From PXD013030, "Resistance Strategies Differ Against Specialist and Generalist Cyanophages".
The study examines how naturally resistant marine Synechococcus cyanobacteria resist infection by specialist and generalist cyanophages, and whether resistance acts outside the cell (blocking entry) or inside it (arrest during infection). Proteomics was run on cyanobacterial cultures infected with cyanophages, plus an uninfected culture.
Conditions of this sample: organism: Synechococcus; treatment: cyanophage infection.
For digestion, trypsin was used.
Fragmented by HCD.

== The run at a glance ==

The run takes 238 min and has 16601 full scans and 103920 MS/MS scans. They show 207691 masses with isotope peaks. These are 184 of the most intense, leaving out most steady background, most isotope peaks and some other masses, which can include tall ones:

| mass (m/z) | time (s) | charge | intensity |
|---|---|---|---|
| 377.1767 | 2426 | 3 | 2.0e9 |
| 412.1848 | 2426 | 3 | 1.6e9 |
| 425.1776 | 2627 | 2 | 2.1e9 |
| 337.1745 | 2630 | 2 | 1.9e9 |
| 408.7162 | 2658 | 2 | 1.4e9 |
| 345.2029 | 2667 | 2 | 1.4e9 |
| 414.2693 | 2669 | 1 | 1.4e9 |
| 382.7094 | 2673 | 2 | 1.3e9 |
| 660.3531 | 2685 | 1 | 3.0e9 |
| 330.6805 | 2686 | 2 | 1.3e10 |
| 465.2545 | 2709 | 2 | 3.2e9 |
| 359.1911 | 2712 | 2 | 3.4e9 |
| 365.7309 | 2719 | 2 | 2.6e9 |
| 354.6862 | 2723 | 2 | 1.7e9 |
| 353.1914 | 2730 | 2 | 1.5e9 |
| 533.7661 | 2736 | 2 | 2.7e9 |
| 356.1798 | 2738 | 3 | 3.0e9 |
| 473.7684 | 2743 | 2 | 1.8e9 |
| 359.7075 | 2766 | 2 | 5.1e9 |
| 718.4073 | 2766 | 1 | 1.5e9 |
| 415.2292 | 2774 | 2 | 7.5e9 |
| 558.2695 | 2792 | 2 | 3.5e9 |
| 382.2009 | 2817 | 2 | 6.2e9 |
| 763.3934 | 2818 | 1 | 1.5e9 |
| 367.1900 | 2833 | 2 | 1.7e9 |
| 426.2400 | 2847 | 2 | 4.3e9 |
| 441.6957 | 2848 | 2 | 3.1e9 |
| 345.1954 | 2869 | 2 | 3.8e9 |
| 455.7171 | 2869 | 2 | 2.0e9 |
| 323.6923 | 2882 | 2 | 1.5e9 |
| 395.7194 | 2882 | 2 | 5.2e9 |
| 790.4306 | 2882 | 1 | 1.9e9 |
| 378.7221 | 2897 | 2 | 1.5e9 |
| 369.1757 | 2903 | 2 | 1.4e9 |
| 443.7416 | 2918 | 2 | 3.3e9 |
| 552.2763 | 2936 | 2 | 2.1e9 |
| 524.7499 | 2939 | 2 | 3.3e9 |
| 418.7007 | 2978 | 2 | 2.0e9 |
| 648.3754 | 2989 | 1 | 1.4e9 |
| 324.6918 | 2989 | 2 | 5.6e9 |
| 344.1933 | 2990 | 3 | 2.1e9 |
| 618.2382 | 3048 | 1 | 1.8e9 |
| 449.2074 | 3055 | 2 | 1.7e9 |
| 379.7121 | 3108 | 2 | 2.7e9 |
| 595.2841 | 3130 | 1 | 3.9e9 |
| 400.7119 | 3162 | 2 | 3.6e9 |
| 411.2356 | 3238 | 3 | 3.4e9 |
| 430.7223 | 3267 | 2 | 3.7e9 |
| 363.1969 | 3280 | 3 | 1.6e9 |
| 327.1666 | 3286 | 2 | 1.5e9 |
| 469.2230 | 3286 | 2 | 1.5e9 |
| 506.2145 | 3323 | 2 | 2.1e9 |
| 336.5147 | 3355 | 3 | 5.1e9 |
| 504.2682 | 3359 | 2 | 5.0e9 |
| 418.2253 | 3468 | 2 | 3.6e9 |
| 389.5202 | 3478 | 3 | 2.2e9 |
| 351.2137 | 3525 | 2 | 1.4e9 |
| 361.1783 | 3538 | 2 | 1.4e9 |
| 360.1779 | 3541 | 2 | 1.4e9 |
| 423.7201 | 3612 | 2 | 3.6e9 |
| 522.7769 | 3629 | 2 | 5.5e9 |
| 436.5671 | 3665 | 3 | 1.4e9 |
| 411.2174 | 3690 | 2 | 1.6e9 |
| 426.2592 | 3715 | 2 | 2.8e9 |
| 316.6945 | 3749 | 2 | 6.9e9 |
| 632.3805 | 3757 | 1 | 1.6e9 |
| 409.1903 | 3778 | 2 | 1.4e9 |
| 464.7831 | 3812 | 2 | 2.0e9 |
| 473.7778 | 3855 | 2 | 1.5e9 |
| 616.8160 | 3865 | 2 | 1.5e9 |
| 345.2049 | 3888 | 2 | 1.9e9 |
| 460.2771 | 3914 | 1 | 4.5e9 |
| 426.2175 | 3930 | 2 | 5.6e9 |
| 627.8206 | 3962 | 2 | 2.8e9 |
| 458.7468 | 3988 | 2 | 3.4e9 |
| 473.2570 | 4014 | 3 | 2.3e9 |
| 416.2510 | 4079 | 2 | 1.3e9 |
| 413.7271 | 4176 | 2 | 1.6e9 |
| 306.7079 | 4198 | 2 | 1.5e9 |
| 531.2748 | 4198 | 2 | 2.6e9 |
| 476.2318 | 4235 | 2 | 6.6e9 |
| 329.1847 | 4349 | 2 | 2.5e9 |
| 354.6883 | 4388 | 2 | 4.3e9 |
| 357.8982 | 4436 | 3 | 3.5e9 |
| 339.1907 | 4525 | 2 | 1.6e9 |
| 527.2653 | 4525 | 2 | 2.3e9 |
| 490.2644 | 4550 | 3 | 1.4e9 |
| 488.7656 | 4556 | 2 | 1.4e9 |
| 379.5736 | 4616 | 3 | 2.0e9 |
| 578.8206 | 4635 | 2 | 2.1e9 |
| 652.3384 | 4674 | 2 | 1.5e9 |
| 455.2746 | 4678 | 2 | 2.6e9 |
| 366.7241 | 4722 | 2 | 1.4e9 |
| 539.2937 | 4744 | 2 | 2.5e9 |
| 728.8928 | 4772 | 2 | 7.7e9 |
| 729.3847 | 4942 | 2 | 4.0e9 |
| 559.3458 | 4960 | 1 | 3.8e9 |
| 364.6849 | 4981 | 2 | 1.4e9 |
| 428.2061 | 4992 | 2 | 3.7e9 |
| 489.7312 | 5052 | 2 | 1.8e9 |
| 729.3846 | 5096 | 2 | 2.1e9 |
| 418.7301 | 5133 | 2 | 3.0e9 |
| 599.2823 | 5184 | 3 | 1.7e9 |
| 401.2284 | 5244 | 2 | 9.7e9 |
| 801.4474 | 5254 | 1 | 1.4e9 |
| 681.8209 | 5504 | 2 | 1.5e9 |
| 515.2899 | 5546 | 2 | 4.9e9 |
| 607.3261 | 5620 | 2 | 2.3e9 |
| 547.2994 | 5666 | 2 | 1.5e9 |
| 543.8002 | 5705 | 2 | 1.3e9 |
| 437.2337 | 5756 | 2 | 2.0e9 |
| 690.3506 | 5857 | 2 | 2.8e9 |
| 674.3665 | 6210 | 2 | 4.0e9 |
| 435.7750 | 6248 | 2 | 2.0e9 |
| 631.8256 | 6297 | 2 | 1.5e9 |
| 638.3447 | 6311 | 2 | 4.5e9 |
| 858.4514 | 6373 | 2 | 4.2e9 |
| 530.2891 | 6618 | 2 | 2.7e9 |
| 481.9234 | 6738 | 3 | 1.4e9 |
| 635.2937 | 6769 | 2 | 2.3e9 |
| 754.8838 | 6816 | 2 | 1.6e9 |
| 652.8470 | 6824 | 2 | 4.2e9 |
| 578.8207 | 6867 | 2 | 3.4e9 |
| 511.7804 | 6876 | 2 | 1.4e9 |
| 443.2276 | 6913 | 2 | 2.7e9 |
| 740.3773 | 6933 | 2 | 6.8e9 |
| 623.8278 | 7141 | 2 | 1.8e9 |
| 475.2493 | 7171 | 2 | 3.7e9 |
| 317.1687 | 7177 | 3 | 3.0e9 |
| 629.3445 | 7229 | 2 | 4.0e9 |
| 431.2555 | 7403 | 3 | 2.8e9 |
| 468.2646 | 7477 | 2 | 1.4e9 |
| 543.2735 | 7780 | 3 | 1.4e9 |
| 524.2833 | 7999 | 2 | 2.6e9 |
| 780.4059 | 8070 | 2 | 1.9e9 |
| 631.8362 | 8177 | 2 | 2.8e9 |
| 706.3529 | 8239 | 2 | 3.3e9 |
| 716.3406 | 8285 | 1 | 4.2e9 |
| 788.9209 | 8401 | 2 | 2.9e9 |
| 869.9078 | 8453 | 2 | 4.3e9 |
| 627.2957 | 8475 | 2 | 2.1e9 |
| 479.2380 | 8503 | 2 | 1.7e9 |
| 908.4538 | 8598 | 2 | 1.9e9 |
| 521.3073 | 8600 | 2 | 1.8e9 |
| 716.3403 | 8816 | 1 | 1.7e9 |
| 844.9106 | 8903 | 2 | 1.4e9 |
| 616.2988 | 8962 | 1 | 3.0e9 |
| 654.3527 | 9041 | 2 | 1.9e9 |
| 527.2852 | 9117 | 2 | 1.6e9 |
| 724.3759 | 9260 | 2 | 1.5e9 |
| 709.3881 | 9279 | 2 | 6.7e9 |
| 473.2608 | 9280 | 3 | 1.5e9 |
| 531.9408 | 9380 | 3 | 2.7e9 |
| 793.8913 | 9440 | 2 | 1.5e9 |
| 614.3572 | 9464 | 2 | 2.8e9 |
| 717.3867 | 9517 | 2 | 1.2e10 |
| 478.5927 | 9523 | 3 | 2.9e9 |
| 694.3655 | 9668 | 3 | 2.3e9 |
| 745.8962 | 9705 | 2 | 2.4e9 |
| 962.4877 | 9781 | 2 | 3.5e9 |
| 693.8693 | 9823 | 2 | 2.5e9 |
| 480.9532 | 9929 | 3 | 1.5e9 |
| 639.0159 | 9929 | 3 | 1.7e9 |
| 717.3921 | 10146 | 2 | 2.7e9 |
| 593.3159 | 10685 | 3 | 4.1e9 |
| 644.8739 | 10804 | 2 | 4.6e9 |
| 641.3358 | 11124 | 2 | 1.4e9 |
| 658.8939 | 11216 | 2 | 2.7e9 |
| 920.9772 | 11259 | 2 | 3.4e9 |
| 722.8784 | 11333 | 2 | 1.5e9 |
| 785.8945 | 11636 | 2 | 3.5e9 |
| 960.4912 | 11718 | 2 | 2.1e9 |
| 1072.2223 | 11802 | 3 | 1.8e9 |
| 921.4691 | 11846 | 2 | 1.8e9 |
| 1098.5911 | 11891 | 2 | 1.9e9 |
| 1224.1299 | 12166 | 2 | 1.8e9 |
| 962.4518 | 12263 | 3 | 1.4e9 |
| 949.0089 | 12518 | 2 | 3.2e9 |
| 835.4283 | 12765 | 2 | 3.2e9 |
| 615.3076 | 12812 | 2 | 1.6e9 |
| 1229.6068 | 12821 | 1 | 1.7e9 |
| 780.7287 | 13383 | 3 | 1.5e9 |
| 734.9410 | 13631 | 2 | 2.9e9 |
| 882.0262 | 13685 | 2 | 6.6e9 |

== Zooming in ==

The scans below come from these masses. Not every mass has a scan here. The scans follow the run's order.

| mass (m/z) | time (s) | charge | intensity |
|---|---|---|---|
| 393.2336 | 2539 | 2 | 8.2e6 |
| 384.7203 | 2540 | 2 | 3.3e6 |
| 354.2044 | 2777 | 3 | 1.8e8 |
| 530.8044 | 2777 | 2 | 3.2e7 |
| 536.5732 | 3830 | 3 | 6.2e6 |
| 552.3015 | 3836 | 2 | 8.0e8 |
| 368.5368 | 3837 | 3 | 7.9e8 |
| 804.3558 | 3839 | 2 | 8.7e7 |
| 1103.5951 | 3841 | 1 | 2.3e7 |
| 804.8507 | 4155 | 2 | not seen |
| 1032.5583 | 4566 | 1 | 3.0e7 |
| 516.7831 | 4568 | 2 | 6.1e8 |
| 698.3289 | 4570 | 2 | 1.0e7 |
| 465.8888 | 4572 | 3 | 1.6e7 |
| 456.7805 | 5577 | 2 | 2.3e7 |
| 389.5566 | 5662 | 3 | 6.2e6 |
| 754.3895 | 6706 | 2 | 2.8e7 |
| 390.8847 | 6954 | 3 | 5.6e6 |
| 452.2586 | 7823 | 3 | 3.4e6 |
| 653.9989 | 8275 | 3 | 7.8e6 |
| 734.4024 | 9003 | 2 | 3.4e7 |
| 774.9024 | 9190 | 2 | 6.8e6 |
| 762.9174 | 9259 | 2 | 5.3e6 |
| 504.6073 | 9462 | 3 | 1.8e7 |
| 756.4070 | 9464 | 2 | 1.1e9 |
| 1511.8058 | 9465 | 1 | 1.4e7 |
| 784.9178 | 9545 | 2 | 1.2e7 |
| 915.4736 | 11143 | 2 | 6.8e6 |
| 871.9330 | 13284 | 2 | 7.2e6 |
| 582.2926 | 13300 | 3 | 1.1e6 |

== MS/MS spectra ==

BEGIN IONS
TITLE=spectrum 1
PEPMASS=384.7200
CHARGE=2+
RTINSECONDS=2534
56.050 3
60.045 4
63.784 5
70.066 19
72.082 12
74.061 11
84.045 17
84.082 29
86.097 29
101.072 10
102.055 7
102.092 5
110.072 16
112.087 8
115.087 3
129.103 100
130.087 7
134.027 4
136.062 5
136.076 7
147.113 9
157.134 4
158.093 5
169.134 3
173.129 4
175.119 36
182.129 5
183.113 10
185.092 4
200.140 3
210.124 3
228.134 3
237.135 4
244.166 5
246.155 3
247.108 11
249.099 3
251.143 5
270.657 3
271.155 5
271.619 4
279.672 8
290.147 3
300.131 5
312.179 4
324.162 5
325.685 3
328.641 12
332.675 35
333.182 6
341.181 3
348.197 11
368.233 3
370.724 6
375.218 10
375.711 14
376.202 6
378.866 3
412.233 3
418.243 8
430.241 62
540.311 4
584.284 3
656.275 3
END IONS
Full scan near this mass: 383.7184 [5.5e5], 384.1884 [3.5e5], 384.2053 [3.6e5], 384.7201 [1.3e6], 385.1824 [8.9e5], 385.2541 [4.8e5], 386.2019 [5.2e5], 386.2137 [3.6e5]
Best candidate: [Gln->pyro-Glu]-QVKPSAR
Conf.: 90%
Could also be: none
Annotated peaks:
y1: 175.119
y2: 246.155
y3: 333.182
y4: 430.241
y5++: 279.672
y1-NH3: 158.093
y4-H2O: 412.233
y5-NH3++: 271.155
b4-H2O: 418.243
a1: 84.045
a2: 183.113
p-H2O++: 375.711
p-NH3++: 376.202
imm S: 60.045
imm P: 70.066
imm V: 72.082
imm K-NH3: 84.082
imm Q: 101.072
imm R-NH3: 112.087

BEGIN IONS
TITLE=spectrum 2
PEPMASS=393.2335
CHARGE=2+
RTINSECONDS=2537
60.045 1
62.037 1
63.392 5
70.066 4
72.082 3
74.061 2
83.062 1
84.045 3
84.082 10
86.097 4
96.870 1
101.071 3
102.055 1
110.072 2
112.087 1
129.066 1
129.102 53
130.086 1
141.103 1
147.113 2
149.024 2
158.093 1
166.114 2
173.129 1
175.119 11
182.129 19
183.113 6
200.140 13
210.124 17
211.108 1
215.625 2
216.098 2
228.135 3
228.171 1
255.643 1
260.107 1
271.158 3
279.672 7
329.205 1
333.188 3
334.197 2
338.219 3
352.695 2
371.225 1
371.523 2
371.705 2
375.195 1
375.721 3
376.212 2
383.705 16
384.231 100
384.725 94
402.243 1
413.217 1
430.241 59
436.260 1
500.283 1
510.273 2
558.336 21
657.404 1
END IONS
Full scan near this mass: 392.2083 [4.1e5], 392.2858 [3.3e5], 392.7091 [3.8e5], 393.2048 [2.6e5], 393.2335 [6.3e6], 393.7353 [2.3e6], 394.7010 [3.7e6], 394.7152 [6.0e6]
Compared with scan 1, the neutral mass is about 17.03 Da heavier. Shared peaks include scan 1's y1, y3, y4 and y5++.
Best candidate: QVKPSAR
Conf.: 90%
Could also be: none
Annotated peaks:
y1: 175.119
y3: 333.188
y4: 430.241
y4++: 215.625
y5: 558.336
y5++: 279.672
y6: 657.404
y6++: 329.205
b2: 228.135
y1-NH3: 158.093
y4-NH3: 413.217
y5-NH3++: 271.158
b2-H2O: 210.124
b2-NH3: 211.108
b3-H2O: 338.219
b4-NH3: 436.260
a1: 101.071
a2: 200.140
p-H2O++: 384.231
p-NH3++: 384.725
VK internal: 228.171
imm S: 60.045
imm P: 70.066
imm V: 72.082
imm Q-NH3: 84.045
imm K-NH3: 84.082
imm R-NH3: 112.087

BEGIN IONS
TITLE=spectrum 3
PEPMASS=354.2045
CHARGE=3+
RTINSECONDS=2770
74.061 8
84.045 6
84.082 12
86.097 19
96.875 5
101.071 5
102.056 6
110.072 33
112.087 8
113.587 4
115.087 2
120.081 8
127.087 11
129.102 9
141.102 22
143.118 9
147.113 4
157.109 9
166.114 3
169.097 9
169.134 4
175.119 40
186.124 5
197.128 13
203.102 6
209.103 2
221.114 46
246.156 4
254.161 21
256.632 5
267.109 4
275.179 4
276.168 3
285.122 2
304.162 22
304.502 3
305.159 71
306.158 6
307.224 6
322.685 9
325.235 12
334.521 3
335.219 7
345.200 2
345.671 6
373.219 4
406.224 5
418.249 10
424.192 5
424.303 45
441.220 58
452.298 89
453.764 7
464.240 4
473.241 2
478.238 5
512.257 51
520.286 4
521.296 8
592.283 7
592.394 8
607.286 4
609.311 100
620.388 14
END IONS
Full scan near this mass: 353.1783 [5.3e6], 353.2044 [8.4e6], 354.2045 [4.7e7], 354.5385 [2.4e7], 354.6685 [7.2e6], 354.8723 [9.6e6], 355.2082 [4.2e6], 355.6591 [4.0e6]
Best candidate: RPVVPAHER
Conf.: 99%
Could also be: none
Annotated peaks:
y1: 175.119
y2: 304.162
y3: 441.220
y3++: 221.114
y4: 512.257
y4++: 256.632
y5: 609.311
y5++: 305.159
b2: 254.161
b4: 452.298
b5++: 275.179
b6: 620.388
y1-H2O: 157.109
y3-NH3: 424.192
y5-NH3: 592.283
b3-H2O: 335.219
a3: 325.235
a4: 424.303
a6: 592.394
PA-CO internal: 141.102
PA internal: 169.097
PV-CO internal: 169.134
PV internal: 197.128
AH internal: 209.103
HE internal: 267.109
PAH internal: 306.158
imm E-H2O: 84.045
imm E: 102.056
imm H: 110.072
imm R-NH3: 112.087

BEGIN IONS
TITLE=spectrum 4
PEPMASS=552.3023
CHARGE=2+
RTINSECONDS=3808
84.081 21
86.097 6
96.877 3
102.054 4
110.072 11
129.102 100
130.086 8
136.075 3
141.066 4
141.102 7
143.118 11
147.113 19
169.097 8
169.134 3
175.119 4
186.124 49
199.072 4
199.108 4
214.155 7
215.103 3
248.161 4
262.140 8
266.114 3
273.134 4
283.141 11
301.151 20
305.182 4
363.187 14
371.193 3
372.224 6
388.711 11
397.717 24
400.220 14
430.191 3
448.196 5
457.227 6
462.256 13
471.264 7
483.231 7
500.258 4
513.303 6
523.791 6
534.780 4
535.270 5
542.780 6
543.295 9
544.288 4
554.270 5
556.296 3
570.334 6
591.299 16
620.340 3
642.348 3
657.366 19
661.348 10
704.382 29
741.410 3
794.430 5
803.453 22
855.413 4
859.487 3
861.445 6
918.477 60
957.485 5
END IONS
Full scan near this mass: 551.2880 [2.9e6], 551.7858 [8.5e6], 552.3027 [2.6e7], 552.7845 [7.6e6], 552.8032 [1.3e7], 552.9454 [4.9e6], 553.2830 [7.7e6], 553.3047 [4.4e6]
Best candidate: GKDVIEVTDK
Conf.: 99%
Could also be: none
Annotated peaks:
y1: 147.113
y2: 262.140
y3: 363.187
y4: 462.256
y5: 591.299
y6: 704.382
y7: 803.453
y8: 918.477
y9++: 523.791
b2: 186.124
b3: 301.151
b4: 400.220
b5: 513.303
b6: 642.348
b7: 741.410
b9: 957.485
y1-H2O: 129.102
y1-NH3: 130.086
b2-NH3: 169.097
b3-H2O: 283.141
a4: 372.224
p-H2O++: 543.295
DV internal: 215.103
DVIE internal: 457.227
imm K-NH3: 84.081
imm L/I: 86.097
imm E: 102.054

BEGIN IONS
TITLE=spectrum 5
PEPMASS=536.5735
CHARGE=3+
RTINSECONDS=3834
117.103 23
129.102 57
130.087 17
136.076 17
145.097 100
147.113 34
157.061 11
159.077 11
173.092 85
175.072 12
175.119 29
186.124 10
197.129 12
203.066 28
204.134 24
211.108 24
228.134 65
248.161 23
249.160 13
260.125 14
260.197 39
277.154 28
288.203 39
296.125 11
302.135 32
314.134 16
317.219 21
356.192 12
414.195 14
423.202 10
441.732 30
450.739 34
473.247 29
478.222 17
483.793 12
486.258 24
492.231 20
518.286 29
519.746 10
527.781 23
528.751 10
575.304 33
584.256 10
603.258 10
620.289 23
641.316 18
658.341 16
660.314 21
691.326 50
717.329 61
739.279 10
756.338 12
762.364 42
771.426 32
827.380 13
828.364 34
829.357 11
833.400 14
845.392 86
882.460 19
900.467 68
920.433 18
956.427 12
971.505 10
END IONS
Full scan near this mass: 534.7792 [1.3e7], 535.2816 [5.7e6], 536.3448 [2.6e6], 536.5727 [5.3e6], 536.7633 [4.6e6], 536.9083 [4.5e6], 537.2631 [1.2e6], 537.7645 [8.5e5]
Best candidate: SDTPDTASAAAQEDTK
Conf.: 99%
Could also be: none
Annotated peaks:
y1: 147.113
y2: 248.161
y4: 492.231
y5: 620.289
y6: 691.326
y7: 762.364
y8: 833.400
y9: 920.433
b2: 203.066
y1-H2O: 129.102
y1-NH3: 130.087
y3-H2O++: 173.092
y5-NH3: 603.258
y5-NH3++: 302.135
a2: 175.072
TAS internal: 260.125
DTP-H2O internal: 296.125
DTP internal: 314.134

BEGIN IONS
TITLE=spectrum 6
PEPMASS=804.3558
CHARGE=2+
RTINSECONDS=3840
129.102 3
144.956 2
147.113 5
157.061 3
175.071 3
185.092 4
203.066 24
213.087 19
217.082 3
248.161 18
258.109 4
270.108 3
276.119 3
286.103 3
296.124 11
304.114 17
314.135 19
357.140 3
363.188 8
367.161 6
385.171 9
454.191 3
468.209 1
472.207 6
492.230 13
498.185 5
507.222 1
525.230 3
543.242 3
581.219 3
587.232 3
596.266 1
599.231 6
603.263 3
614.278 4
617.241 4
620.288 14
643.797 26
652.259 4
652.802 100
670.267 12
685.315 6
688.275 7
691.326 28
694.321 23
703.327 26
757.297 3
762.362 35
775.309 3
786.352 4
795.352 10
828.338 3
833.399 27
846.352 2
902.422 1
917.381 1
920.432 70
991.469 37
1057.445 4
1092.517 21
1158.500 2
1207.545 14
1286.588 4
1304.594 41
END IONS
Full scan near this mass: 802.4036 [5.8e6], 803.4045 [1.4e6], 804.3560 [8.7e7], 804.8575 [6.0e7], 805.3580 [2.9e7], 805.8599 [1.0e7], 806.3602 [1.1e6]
Same neutral mass as scan 5, at another charge and at about the same time. Shared peaks include that scan's y1, y2, y4, y5, y6, y7, y8 and y9.
Best candidate: SDTPDTASAAAQEDTK
Conf.: 99%
Could also be: none
Annotated peaks:
y1: 147.113
y2: 248.161
y3: 363.188
y4: 492.230
y5: 620.288
y6: 691.326
y7: 762.362
y8: 833.399
y9: 920.432
y10: 991.469
y11: 1092.517
y12: 1207.545
y13: 1304.594
y13++: 652.802
y14++: 703.327
b2: 203.066
b3: 304.114
b6: 617.241
b7: 688.275
b8: 775.309
b9: 846.352
b10: 917.381
y1-H2O: 129.102
y5-NH3: 603.263
y9-H2O: 902.422
y13-H2O: 1286.588
y13-H2O++: 643.797
y14-H2O++: 694.321
b3-H2O: 286.103
b5-H2O: 498.185
b6-H2O: 599.231
b7-H2O: 670.267
b8-H2O: 757.297
b9-H2O: 828.338
a2: 175.071
a3: 276.119
p-H2O++: 795.352
PD-CO internal: 185.092
PD internal: 213.087
DT internal: 217.082
QE internal: 258.109
DTP-H2O internal: 296.124
DTP internal: 314.135
PDTA internal: 385.171
PDTAS internal: 472.207
PDTASA internal: 543.242

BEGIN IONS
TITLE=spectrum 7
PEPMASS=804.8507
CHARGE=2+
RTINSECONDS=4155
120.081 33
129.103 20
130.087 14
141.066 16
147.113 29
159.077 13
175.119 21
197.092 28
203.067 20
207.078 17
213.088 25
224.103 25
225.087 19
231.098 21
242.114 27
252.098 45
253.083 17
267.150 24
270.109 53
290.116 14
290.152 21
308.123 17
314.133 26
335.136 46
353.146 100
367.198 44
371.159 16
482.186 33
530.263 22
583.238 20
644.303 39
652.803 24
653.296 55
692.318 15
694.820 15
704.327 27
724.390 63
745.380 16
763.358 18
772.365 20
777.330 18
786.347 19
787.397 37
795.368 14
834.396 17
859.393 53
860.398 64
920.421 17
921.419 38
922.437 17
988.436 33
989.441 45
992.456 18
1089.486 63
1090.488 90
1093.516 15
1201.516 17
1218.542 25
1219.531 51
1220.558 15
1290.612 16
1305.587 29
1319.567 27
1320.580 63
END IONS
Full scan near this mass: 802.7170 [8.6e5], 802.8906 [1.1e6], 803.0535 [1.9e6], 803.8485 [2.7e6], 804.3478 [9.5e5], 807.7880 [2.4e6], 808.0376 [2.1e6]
Against scan 5, the neutral mass is about 0.99 Da heavier. Shared peaks include scan 5's b2 and y1. Shifted by that mass: that scan's y6 to 692.318, y7 to 763.358, y8 to 834.396, y9 to 921.419.
Best candidate: SDTPDTASAAAQ[Deamidated]EDTK
Conf.: 90%
Could also be: none
Annotated peaks:
y1: 147.113
y6: 692.318
y7: 763.358
y8: 834.396
y9: 921.419
y10: 992.456
y11: 1093.516
y13: 1305.587
y13++: 653.296
b2: 203.067
b11: 988.436
y1-H2O: 129.103
y1-NH3: 130.087
y14-H2O++: 694.820

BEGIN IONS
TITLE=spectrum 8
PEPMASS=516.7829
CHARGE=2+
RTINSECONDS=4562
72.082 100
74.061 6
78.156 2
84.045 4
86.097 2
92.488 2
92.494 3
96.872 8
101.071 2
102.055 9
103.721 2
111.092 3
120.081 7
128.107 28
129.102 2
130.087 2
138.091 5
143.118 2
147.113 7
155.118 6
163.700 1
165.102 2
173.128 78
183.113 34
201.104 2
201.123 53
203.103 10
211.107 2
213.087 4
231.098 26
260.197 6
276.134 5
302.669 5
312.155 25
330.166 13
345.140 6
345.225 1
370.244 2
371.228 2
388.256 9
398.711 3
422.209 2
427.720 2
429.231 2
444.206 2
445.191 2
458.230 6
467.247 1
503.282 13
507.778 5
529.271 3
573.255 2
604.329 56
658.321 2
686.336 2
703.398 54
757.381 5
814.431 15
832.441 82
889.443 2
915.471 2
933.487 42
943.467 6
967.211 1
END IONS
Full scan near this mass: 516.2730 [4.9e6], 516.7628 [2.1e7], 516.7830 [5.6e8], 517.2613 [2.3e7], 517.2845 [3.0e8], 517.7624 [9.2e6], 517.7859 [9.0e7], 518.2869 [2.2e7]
Best candidate: VTEVTDQLK
Conf.: 99%
Could also be: none
Annotated peaks:
y1: 147.113
y2: 260.197
y3: 388.256
y4: 503.282
y5: 604.329
y5++: 302.669
y6: 703.398
y7: 832.441
y8: 933.487
y8++: 467.247
b2: 201.123
b3: 330.166
b4: 429.231
y1-H2O: 129.102
y1-NH3: 130.087
y3-H2O: 370.244
y3-NH3: 371.228
y7-H2O: 814.431
y8-H2O: 915.471
b2-H2O: 183.113
b3-H2O: 312.155
a2: 173.128
p-H2O++: 507.778
TE-CO internal: 203.103
TE-H2O internal: 213.087
TE internal: 231.098
TDQ internal: 345.140
VTDQ internal: 444.206
EVTD internal: 445.191
imm V: 72.082
imm T: 74.061
imm E-H2O: 84.045
imm L/I: 86.097
imm Q: 101.071
imm E: 102.055

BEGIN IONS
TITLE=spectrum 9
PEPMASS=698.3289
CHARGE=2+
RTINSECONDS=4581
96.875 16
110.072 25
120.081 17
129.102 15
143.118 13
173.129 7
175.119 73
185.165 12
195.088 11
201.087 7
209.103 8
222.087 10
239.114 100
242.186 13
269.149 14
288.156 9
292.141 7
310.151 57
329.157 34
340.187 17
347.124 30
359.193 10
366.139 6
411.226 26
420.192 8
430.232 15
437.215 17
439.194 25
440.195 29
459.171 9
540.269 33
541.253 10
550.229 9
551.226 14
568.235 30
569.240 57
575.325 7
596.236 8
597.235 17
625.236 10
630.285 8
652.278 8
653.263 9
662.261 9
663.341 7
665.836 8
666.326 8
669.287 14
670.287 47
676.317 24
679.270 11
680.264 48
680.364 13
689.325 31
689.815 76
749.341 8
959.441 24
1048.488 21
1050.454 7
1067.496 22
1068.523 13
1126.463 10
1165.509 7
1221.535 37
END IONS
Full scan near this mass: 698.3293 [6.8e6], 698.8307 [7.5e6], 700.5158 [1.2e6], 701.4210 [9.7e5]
Best candidate: RGDTAETVEFDR
Conf.: 90%
Could also be: none
Annotated peaks:
y1: 175.119
y3: 437.215
y9: 1067.496
b3: 329.157
b6: 630.285
b9: 959.441
b11: 1221.535
y3-NH3: 420.192
y6-NH3: 749.341
y10-NH3: 1165.509
p-H2O++: 689.325
p-NH3++: 689.815
imm F: 120.081

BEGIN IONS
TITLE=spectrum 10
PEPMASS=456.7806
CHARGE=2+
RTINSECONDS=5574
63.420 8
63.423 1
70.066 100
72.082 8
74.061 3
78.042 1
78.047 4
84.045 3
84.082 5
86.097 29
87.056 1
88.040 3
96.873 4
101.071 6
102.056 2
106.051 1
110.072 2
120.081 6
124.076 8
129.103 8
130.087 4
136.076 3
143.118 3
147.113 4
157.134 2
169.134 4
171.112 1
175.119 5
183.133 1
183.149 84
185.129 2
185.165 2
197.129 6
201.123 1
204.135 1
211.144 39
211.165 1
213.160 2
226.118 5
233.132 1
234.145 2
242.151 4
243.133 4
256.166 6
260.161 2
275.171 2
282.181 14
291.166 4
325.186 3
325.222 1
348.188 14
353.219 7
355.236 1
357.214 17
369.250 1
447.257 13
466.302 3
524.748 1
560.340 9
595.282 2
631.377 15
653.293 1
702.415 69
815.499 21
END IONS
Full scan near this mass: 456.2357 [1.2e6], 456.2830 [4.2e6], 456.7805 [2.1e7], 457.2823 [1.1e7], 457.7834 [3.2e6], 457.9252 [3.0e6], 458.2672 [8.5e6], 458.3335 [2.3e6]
Best candidate: PLAAIVGGSK
Conf.: 99%
Could also be: none
Annotated peaks:
y1: 147.113
y2: 234.145
y3: 291.166
y4: 348.188
y5: 447.257
y6: 560.340
y7: 631.377
y8: 702.415
y9: 815.499
b2: 211.144
b3: 282.181
b4: 353.219
b5: 466.302
y1-H2O: 129.103
y1-NH3: 130.087
a2: 183.149
a4: 325.222
LA-CO internal: 157.134
LA internal: 185.129
IV-CO internal: 185.165
IV internal: 213.160
LAA internal: 256.166
AAIV internal: 355.236
LAAI internal: 369.250
imm P: 70.066
imm V: 72.082
imm K-NH3: 84.082
imm L/I: 86.097

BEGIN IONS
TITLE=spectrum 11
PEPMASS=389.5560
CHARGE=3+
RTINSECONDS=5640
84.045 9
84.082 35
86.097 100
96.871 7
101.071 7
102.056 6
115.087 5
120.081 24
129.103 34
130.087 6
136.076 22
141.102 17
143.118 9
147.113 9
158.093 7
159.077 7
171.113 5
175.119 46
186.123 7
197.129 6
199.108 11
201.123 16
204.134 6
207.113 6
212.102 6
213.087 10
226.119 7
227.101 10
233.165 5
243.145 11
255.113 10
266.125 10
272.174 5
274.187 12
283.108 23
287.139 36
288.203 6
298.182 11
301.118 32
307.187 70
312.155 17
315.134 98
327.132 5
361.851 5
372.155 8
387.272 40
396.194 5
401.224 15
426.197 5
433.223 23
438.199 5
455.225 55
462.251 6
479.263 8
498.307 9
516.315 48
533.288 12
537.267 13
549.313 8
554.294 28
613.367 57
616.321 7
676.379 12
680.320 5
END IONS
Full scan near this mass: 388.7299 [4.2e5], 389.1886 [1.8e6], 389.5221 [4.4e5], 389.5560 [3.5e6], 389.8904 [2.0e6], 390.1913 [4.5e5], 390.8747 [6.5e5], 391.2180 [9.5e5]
Best candidate: KNPDVPELVR
Conf.: 99%
Could also be: none
Annotated peaks:
y1: 175.119
y2: 274.187
y3: 387.272
y4: 516.315
y5: 613.367
y5++: 307.187
b2: 243.145
b4: 455.225
b5: 554.294
y1-NH3: 158.093
y4-H2O: 498.307
y5-H2O++: 298.182
b2-NH3: 226.119
b4-NH3: 438.199
b5-NH3: 537.267
VP internal: 197.129
PE-CO internal: 199.108
NP internal: 212.102
PD internal: 213.087
PE internal: 227.101
PDV internal: 312.155
NPD internal: 327.132
NPDV internal: 426.197
imm E-H2O: 84.045
imm K-NH3: 84.082
imm L/I: 86.097
imm E: 102.056

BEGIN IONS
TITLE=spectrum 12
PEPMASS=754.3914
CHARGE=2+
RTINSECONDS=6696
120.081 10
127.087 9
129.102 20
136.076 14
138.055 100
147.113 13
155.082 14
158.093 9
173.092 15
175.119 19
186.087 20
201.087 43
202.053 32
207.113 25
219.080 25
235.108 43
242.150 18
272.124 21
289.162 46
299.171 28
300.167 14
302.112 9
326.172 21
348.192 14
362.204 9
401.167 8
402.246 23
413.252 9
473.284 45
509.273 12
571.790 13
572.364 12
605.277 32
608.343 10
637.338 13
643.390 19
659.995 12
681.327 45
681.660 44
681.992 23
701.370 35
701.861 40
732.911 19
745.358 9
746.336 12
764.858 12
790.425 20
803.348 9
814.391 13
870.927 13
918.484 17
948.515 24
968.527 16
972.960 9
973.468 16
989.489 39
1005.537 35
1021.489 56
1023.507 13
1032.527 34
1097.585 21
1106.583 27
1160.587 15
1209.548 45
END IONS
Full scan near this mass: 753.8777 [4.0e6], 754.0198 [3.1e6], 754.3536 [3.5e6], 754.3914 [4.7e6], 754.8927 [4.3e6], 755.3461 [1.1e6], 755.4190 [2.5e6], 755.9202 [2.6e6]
Best candidate: AYLQNQM[Oxidation]AVALGGR
Conf.: 99%
Could also be: none
Annotated peaks:
y1: 175.119
y3: 289.162
y4: 402.246
y5: 473.284
y7: 643.390
y8: 790.425
y9: 918.484
y10: 1032.527
y11: 1160.587
y12++: 637.338
b2: 235.108
b3: 348.192
y1-NH3: 158.093
y10-CH4SO: 968.527
a2: 207.113
AVA internal: 242.150
ALGG internal: 299.171
imm Y: 136.076

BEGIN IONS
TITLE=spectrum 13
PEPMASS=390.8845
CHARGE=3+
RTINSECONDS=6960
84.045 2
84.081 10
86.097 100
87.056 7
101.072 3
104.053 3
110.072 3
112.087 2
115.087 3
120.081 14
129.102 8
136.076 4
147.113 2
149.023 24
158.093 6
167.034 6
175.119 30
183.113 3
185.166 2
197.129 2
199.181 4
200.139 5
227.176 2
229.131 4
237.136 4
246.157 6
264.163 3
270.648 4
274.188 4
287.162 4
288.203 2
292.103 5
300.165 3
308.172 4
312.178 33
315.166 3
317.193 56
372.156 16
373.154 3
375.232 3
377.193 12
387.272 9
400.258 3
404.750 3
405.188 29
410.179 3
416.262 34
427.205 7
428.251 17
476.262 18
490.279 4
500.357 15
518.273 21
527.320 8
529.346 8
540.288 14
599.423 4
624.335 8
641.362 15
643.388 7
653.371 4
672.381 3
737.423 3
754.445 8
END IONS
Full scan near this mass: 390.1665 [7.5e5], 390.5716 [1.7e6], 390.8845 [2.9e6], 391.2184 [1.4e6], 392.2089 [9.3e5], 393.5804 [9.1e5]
Best candidate: HN[Ammonia-loss]GILILDHR
Conf.: 70%
Could also be: none
Annotated peaks:
y1: 175.119
y2: 312.178
y3: 427.205
y4: 540.288
y4++: 270.648
y5: 653.371
b3: 292.103
b4: 405.188
b5: 518.273
y1-NH3: 158.093
y3-NH3: 410.179
a4: 377.193
a5: 490.279
imm L/I: 86.097
imm H: 110.072
imm R-NH3: 112.087

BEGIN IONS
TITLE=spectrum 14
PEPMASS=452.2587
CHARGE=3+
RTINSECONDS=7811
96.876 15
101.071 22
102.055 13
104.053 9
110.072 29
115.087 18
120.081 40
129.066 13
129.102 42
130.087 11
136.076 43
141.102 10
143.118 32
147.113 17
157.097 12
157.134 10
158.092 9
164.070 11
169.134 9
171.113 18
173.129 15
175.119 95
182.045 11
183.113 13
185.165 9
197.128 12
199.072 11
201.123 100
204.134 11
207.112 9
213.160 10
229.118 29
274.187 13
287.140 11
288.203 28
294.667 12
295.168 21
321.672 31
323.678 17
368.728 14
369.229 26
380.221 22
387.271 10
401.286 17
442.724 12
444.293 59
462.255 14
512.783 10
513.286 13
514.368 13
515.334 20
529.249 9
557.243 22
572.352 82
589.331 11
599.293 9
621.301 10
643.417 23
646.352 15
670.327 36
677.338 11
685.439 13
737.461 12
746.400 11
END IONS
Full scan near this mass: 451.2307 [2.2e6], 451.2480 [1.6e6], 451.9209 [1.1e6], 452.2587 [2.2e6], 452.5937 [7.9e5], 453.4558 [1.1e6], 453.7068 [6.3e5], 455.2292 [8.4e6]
Best candidate: AANHYLLGAGLVR
Conf.: 99%
Could also be: none
Annotated peaks:
y1: 175.119
y2: 274.187
y3: 387.271
y4: 444.293
y5: 515.334
y6: 572.352
y7: 685.439
b5: 557.243
b6: 670.327
y1-NH3: 158.092
a2: 115.087
a5: 529.249
imm H: 110.072
imm Y: 136.076

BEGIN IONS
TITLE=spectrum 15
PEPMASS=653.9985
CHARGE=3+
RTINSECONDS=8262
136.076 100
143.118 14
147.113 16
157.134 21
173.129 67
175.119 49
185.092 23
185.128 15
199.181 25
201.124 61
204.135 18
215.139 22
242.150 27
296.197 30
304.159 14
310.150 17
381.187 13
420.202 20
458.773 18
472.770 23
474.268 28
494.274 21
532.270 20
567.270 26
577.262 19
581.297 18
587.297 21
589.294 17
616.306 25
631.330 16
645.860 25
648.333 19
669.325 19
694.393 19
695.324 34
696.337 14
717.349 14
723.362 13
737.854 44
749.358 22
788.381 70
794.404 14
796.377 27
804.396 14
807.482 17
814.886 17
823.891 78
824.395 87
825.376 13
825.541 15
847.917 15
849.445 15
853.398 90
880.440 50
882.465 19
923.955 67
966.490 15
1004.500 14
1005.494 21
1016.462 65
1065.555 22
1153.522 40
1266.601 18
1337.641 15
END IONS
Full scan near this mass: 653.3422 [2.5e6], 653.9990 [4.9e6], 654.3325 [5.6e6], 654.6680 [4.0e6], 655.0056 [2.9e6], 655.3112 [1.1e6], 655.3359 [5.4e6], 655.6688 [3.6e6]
Best candidate: ISIATHALHYGTGAFGGMR
Conf.: 99%
Could also be: none
Annotated peaks:
y1: 175.119
y4: 420.202
y5: 567.270
y7: 695.324
y8: 796.377
y9: 853.398
y10: 1016.462
y11: 1153.522
y11++: 577.262
y12: 1266.601
y13: 1337.641
y13++: 669.325
y14++: 737.854
y15++: 788.381
y16++: 823.891
y17++: 880.440
y17+++: 587.297
y18++: 923.955
y18+++: 616.306
b2: 201.124
b7: 694.393
b9++: 472.770
y16-H2O++: 814.886
b3-H2O: 296.197
a2: 173.129
IA-CO internal: 157.134
IA internal: 185.128
ATH internal: 310.150
ATHA internal: 381.187
imm Y: 136.076
y16++ iso1: 824.395

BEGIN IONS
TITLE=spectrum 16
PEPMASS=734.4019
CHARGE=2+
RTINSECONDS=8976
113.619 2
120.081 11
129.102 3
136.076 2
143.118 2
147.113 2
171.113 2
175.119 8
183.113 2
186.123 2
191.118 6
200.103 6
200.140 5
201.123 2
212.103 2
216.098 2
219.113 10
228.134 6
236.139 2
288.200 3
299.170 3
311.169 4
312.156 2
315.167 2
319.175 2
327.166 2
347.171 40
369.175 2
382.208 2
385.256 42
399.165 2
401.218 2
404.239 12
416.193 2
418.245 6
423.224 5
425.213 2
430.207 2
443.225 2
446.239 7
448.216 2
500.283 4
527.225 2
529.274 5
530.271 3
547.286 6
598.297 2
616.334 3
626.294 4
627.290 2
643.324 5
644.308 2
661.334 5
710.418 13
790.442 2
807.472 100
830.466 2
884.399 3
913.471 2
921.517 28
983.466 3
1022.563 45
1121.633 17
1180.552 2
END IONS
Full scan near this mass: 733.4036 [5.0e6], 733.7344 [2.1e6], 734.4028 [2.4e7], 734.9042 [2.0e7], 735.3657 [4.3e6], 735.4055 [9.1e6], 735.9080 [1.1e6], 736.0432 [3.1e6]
Best candidate: FAQVTNPPIDPLR
Conf.: 99%
Could also be: none
Annotated peaks:
y1: 175.119
y2: 288.200
y3: 385.256
y4: 500.283
y6: 710.418
y7: 807.472
y7++: 404.239
y8: 921.517
y9: 1022.563
y10: 1121.633
b2: 219.113
b3: 347.171
b4: 446.239
b5: 547.286
b6: 661.334
y7-NH3: 790.442
b5-H2O: 529.274
b6-H2O: 643.324
b6-NH3: 644.308
a2: 191.118
a3: 319.175
a4: 418.245
VT-H2O internal: 183.113
AQ internal: 200.103
QV-CO internal: 200.140
VT internal: 201.123
NP internal: 212.103
TN internal: 216.098
QV internal: 228.134
AQV internal: 299.170
VTN internal: 315.167
PPID internal: 423.224
QVTN internal: 443.225
imm F: 120.081

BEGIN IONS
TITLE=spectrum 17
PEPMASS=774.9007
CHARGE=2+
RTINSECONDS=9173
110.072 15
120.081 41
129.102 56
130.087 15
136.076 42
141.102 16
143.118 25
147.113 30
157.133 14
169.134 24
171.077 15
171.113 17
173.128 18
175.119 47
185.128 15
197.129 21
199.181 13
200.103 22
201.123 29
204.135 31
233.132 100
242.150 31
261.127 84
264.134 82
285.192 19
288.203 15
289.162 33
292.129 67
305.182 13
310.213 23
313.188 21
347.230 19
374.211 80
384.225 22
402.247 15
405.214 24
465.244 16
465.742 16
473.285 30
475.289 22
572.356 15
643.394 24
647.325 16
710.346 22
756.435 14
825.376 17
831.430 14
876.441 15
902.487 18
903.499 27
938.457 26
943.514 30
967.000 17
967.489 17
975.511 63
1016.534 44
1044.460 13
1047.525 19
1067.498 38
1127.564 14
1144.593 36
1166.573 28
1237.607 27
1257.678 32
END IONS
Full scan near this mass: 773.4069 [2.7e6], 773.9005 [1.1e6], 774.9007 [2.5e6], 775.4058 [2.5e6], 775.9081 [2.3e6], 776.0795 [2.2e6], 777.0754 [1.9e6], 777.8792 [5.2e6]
Compared with scan 12, the neutral mass is about 41.02 Da heavier. Shared peaks include scan 12's y1, y3, y4, y5 and y7.
Best candidate: [Carbamidomethyl]-AYLQNQMAVALGGR
Conf.: 70%
Could also be: none
Annotated peaks:
y1: 175.119
y3: 289.162
y4: 402.247
y5: 473.285
y6: 572.356
y7: 643.394
y9: 902.487
y10: 1016.534
y11: 1144.593
y12: 1257.678
b2: 292.129
b3: 405.214
b5: 647.325
y11-NH3: 1127.564
a2: 264.134
AVA internal: 242.150
imm Y: 136.076

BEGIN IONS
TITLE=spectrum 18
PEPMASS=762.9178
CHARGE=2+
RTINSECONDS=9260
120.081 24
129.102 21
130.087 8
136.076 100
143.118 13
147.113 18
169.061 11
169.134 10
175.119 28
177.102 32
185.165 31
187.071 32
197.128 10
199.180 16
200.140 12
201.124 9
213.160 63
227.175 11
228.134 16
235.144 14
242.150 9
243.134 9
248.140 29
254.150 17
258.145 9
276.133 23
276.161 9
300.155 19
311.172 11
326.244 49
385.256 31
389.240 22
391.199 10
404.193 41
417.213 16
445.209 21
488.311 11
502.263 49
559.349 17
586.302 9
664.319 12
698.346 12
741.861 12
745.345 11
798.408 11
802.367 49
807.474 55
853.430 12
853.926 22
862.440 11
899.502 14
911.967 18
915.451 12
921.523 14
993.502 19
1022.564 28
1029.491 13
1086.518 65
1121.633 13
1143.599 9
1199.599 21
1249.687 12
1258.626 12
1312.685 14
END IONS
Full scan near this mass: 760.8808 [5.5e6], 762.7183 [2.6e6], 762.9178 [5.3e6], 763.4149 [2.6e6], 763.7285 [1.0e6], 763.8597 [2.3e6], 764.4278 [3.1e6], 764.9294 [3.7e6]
Best candidate: [Carbamidomethyl]-FAQVTNPPIDPLR
Conf.: 35%
Could also be: none
Annotated peaks:
y1: 175.119
y3: 385.256
y7: 807.474
y8: 921.523
y9: 1022.564
y10: 1121.633
y11: 1249.687
b2: 276.133
b3: 404.193
b5-H2O: 586.302
a1: 177.102
a2: 248.140
imm F: 120.081

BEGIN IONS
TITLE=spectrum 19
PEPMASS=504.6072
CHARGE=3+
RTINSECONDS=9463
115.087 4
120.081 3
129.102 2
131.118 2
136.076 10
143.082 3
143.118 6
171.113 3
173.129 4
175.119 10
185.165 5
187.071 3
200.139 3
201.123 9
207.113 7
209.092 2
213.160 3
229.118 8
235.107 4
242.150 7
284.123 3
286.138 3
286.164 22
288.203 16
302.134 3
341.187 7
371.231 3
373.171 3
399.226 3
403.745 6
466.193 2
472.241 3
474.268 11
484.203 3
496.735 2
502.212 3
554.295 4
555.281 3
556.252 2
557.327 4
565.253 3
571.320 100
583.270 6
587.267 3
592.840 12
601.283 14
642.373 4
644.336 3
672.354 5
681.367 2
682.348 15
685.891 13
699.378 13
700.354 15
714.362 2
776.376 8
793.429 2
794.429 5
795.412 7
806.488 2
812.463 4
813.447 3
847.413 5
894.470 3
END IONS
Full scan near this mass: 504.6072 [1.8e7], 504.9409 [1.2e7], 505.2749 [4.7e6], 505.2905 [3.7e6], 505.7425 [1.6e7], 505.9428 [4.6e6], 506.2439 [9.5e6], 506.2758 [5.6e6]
Best candidate: VEGLSDVLQPGEIR
Conf.: 99%
Could also be: none
Annotated peaks:
y1: 175.119
y2: 288.203
y4: 474.268
y5: 571.320
y5++: 286.164
y6: 699.378
y7: 812.463
b2: 229.118
b3: 286.138
b4: 399.226
b6: 601.283
b7: 700.354
y5-NH3: 554.295
y6-H2O: 681.367
y6-H2O++: 341.187
b6-H2O: 583.270
a2: 201.123
a4: 371.231
a7: 672.354
GL-CO internal: 143.118
GL internal: 171.113
VL-CO internal: 185.165
EG internal: 187.071
VL internal: 213.160
LQ internal: 242.150
PGE internal: 284.123
SDV internal: 302.134
GLSD internal: 373.171

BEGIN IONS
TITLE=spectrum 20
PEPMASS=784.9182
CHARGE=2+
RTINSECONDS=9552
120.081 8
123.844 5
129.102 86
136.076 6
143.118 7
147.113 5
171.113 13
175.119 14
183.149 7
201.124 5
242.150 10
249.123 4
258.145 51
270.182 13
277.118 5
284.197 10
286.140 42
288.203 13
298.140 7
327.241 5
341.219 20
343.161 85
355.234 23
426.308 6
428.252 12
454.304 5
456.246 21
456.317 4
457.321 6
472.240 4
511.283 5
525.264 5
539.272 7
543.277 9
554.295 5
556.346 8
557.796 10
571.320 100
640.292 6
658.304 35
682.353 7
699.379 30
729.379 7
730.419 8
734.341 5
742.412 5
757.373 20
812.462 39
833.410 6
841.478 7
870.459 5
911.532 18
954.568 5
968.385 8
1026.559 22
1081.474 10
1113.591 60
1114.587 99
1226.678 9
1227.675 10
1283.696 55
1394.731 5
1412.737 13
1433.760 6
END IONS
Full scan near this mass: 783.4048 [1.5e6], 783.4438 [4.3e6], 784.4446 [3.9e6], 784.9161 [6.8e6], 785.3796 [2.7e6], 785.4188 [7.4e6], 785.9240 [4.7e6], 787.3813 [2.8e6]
Compared with scan 19, the neutral mass is about 57.02 Da heavier. Shared peaks include that scan's y1, y2, y5, y6 and y7. Shifted by that mass: scan 19's b2 to 286.140, b3 to 343.161, b4 to 456.246, b6 to 658.304, b7 to 757.373.
Best candidate: [Carbamidomethyl]-VEGLSDVLQPGEIR
Conf.: 85%
Could also be: none
Annotated peaks:
y1: 175.119
y2: 288.203
y5: 571.320
y6: 699.379
y7: 812.462
y8: 911.532
y9: 1026.559
y10: 1113.591
y11: 1226.678
y12: 1283.696
y13: 1412.737
b2: 286.140
b3: 343.161
b4: 456.246
b5: 543.277
b6: 658.304
b7: 757.373
b8: 870.459
y5-NH3: 554.295
y6-NH3: 682.353
b5-H2O: 525.264
b6-H2O: 640.292
a1: 129.102
a2: 258.145
a4: 428.252
a7: 729.379
GL-CO internal: 143.118
GL internal: 171.113
LS internal: 201.124
LQ internal: 242.150
VLQ internal: 341.219
y11 iso1: 1227.675

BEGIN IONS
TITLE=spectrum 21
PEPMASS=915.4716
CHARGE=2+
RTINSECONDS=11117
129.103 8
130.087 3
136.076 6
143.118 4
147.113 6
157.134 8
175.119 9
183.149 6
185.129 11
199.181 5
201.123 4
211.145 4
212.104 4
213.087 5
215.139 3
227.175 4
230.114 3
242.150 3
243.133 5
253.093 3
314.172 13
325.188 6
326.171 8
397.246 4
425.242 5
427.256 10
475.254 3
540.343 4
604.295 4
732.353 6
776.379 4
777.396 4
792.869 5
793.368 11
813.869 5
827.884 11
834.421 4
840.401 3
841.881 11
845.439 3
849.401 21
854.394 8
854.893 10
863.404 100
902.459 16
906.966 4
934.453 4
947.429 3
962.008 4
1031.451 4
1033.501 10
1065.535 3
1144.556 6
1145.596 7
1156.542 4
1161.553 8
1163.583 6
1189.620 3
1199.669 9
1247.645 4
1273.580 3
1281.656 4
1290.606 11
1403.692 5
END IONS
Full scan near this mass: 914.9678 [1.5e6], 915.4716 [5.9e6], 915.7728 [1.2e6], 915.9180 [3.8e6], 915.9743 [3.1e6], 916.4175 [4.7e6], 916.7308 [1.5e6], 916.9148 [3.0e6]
Best candidate: ALELLEQMGIQEQAEK
Conf.: 99%
Could also be: none
Annotated peaks:
y1: 147.113
y4: 475.254
y5: 604.295
y6: 732.353
y7: 845.439
y8: 902.459
y9: 1033.501
y10: 1161.553
y11: 1290.606
y12: 1403.692
b2: 185.129
b3: 314.172
b4: 427.256
b5: 540.343
y1-H2O: 129.103
y1-NH3: 130.087
y11-NH3: 1273.580
a2: 157.134
p-NH3++: 906.966

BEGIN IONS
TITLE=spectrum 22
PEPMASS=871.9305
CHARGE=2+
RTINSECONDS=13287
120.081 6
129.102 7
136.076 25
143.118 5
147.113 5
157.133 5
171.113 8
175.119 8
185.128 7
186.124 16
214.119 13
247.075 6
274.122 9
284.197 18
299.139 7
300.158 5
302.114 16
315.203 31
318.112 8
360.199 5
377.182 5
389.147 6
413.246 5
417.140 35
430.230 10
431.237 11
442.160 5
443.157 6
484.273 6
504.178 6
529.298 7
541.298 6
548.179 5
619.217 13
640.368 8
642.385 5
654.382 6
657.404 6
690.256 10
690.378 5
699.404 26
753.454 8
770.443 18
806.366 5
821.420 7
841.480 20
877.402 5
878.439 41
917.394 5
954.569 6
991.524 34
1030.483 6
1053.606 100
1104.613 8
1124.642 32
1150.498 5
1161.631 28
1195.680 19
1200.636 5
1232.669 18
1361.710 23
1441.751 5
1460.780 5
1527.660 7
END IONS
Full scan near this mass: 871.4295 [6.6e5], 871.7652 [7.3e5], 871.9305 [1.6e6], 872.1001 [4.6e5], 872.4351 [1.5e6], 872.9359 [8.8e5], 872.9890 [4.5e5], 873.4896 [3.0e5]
Best candidate: DWDMAAPEAVLLAAGGR
Conf.: 99%
Could also be: none
Annotated peaks:
y1: 175.119
y4: 360.199
y5: 431.237
y7: 657.404
y11: 1053.606
y12: 1124.642
y13: 1195.680
y15: 1441.751
b2: 302.114
b3: 417.140
b4: 548.179
b5: 619.217
b6: 690.256
a2: 274.122
a3: 389.147
AVL internal: 284.197
EAV internal: 300.158
DMA internal: 318.112

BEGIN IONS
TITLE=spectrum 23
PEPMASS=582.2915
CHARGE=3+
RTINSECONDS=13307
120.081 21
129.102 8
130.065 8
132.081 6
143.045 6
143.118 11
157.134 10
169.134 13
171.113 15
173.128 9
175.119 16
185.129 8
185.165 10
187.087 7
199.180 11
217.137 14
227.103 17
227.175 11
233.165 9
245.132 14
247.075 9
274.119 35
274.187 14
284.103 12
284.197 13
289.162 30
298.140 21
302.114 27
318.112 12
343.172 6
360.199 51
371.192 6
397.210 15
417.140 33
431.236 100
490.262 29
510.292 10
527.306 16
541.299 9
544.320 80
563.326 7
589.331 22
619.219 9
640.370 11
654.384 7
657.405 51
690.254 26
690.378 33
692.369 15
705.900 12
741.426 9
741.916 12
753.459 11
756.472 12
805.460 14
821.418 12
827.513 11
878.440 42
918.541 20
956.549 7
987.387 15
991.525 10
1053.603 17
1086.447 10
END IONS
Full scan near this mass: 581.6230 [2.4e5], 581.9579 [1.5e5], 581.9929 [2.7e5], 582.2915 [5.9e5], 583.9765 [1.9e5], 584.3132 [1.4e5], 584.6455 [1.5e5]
Best candidate: DWDMAAPEAVLLAAGGR selected as M+2
Conf.: 99%
Could also be: none
Annotated peaks:
y1: 175.119
y3: 289.162
y4: 360.199
y5: 431.236
y6: 544.320
y7: 657.405
y8: 756.472
y9: 827.513
y10: 956.549
y11: 1053.603
y11++: 527.306
b2: 302.114
b3: 417.140
b5: 619.219
b6: 690.254
b9: 987.387
b10: 1086.447
y4-NH3: 343.172
b2-H2O: 284.103
a2: 274.119
AV-CO internal: 143.118
LA-CO internal: 157.134
AV internal: 171.113
LA internal: 185.129
LL-CO internal: 199.180
PE internal: 227.103
LL internal: 227.175
DM internal: 247.075
AVL internal: 284.197
APE internal: 298.140
DMA internal: 318.112
PEAV internal: 397.210
PEAVL internal: 510.292

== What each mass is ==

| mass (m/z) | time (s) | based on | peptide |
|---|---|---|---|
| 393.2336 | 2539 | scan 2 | QVKPSAR |
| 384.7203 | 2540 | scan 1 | [Gln->pyro-Glu]-QVKPSAR |
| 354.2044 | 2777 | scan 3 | RPVVPAHER |
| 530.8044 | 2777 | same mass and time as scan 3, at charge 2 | RPVVPAHER |
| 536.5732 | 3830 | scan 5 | SDTPDTASAAAQEDTK |
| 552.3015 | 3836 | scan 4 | GKDVIEVTDK |
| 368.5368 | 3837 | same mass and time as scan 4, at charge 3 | GKDVIEVTDK |
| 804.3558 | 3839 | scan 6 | SDTPDTASAAAQEDTK |
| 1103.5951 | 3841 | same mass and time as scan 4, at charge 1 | GKDVIEVTDK |
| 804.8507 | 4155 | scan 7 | SDTPDTASAAAQ[Deamidated]EDTK |
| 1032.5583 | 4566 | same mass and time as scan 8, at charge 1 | VTEVTDQLK |
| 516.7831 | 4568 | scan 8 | VTEVTDQLK |
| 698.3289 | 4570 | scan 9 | RGDTAETVEFDR |
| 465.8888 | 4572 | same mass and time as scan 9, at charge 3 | RGDTAETVEFDR |
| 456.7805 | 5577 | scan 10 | PLAAIVGGSK |
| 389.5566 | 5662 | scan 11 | KNPDVPELVR |
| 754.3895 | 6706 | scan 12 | AYLQNQM[Oxidation]AVALGGR |
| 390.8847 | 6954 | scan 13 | HN[Ammonia-loss]GILILDHR (uncertain) |
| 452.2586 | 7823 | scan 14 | AANHYLLGAGLVR |
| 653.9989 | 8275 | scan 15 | ISIATHALHYGTGAFGGMR |
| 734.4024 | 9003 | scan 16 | FAQVTNPPIDPLR |
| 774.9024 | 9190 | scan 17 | [Carbamidomethyl]-AYLQNQMAVALGGR (uncertain) |
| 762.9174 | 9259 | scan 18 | [Carbamidomethyl]-FAQVTNPPIDPLR (only a guess) |
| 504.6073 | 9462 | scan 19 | VEGLSDVLQPGEIR |
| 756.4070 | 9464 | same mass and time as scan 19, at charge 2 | VEGLSDVLQPGEIR |
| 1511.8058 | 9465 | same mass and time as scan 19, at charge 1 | VEGLSDVLQPGEIR |
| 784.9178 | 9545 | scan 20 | [Carbamidomethyl]-VEGLSDVLQPGEIR |
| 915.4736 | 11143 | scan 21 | ALELLEQMGIQEQAEK |
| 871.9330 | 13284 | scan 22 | DWDMAAPEAVLLAAGGR |
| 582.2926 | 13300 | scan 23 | DWDMAAPEAVLLAAGGR selected as M+2 |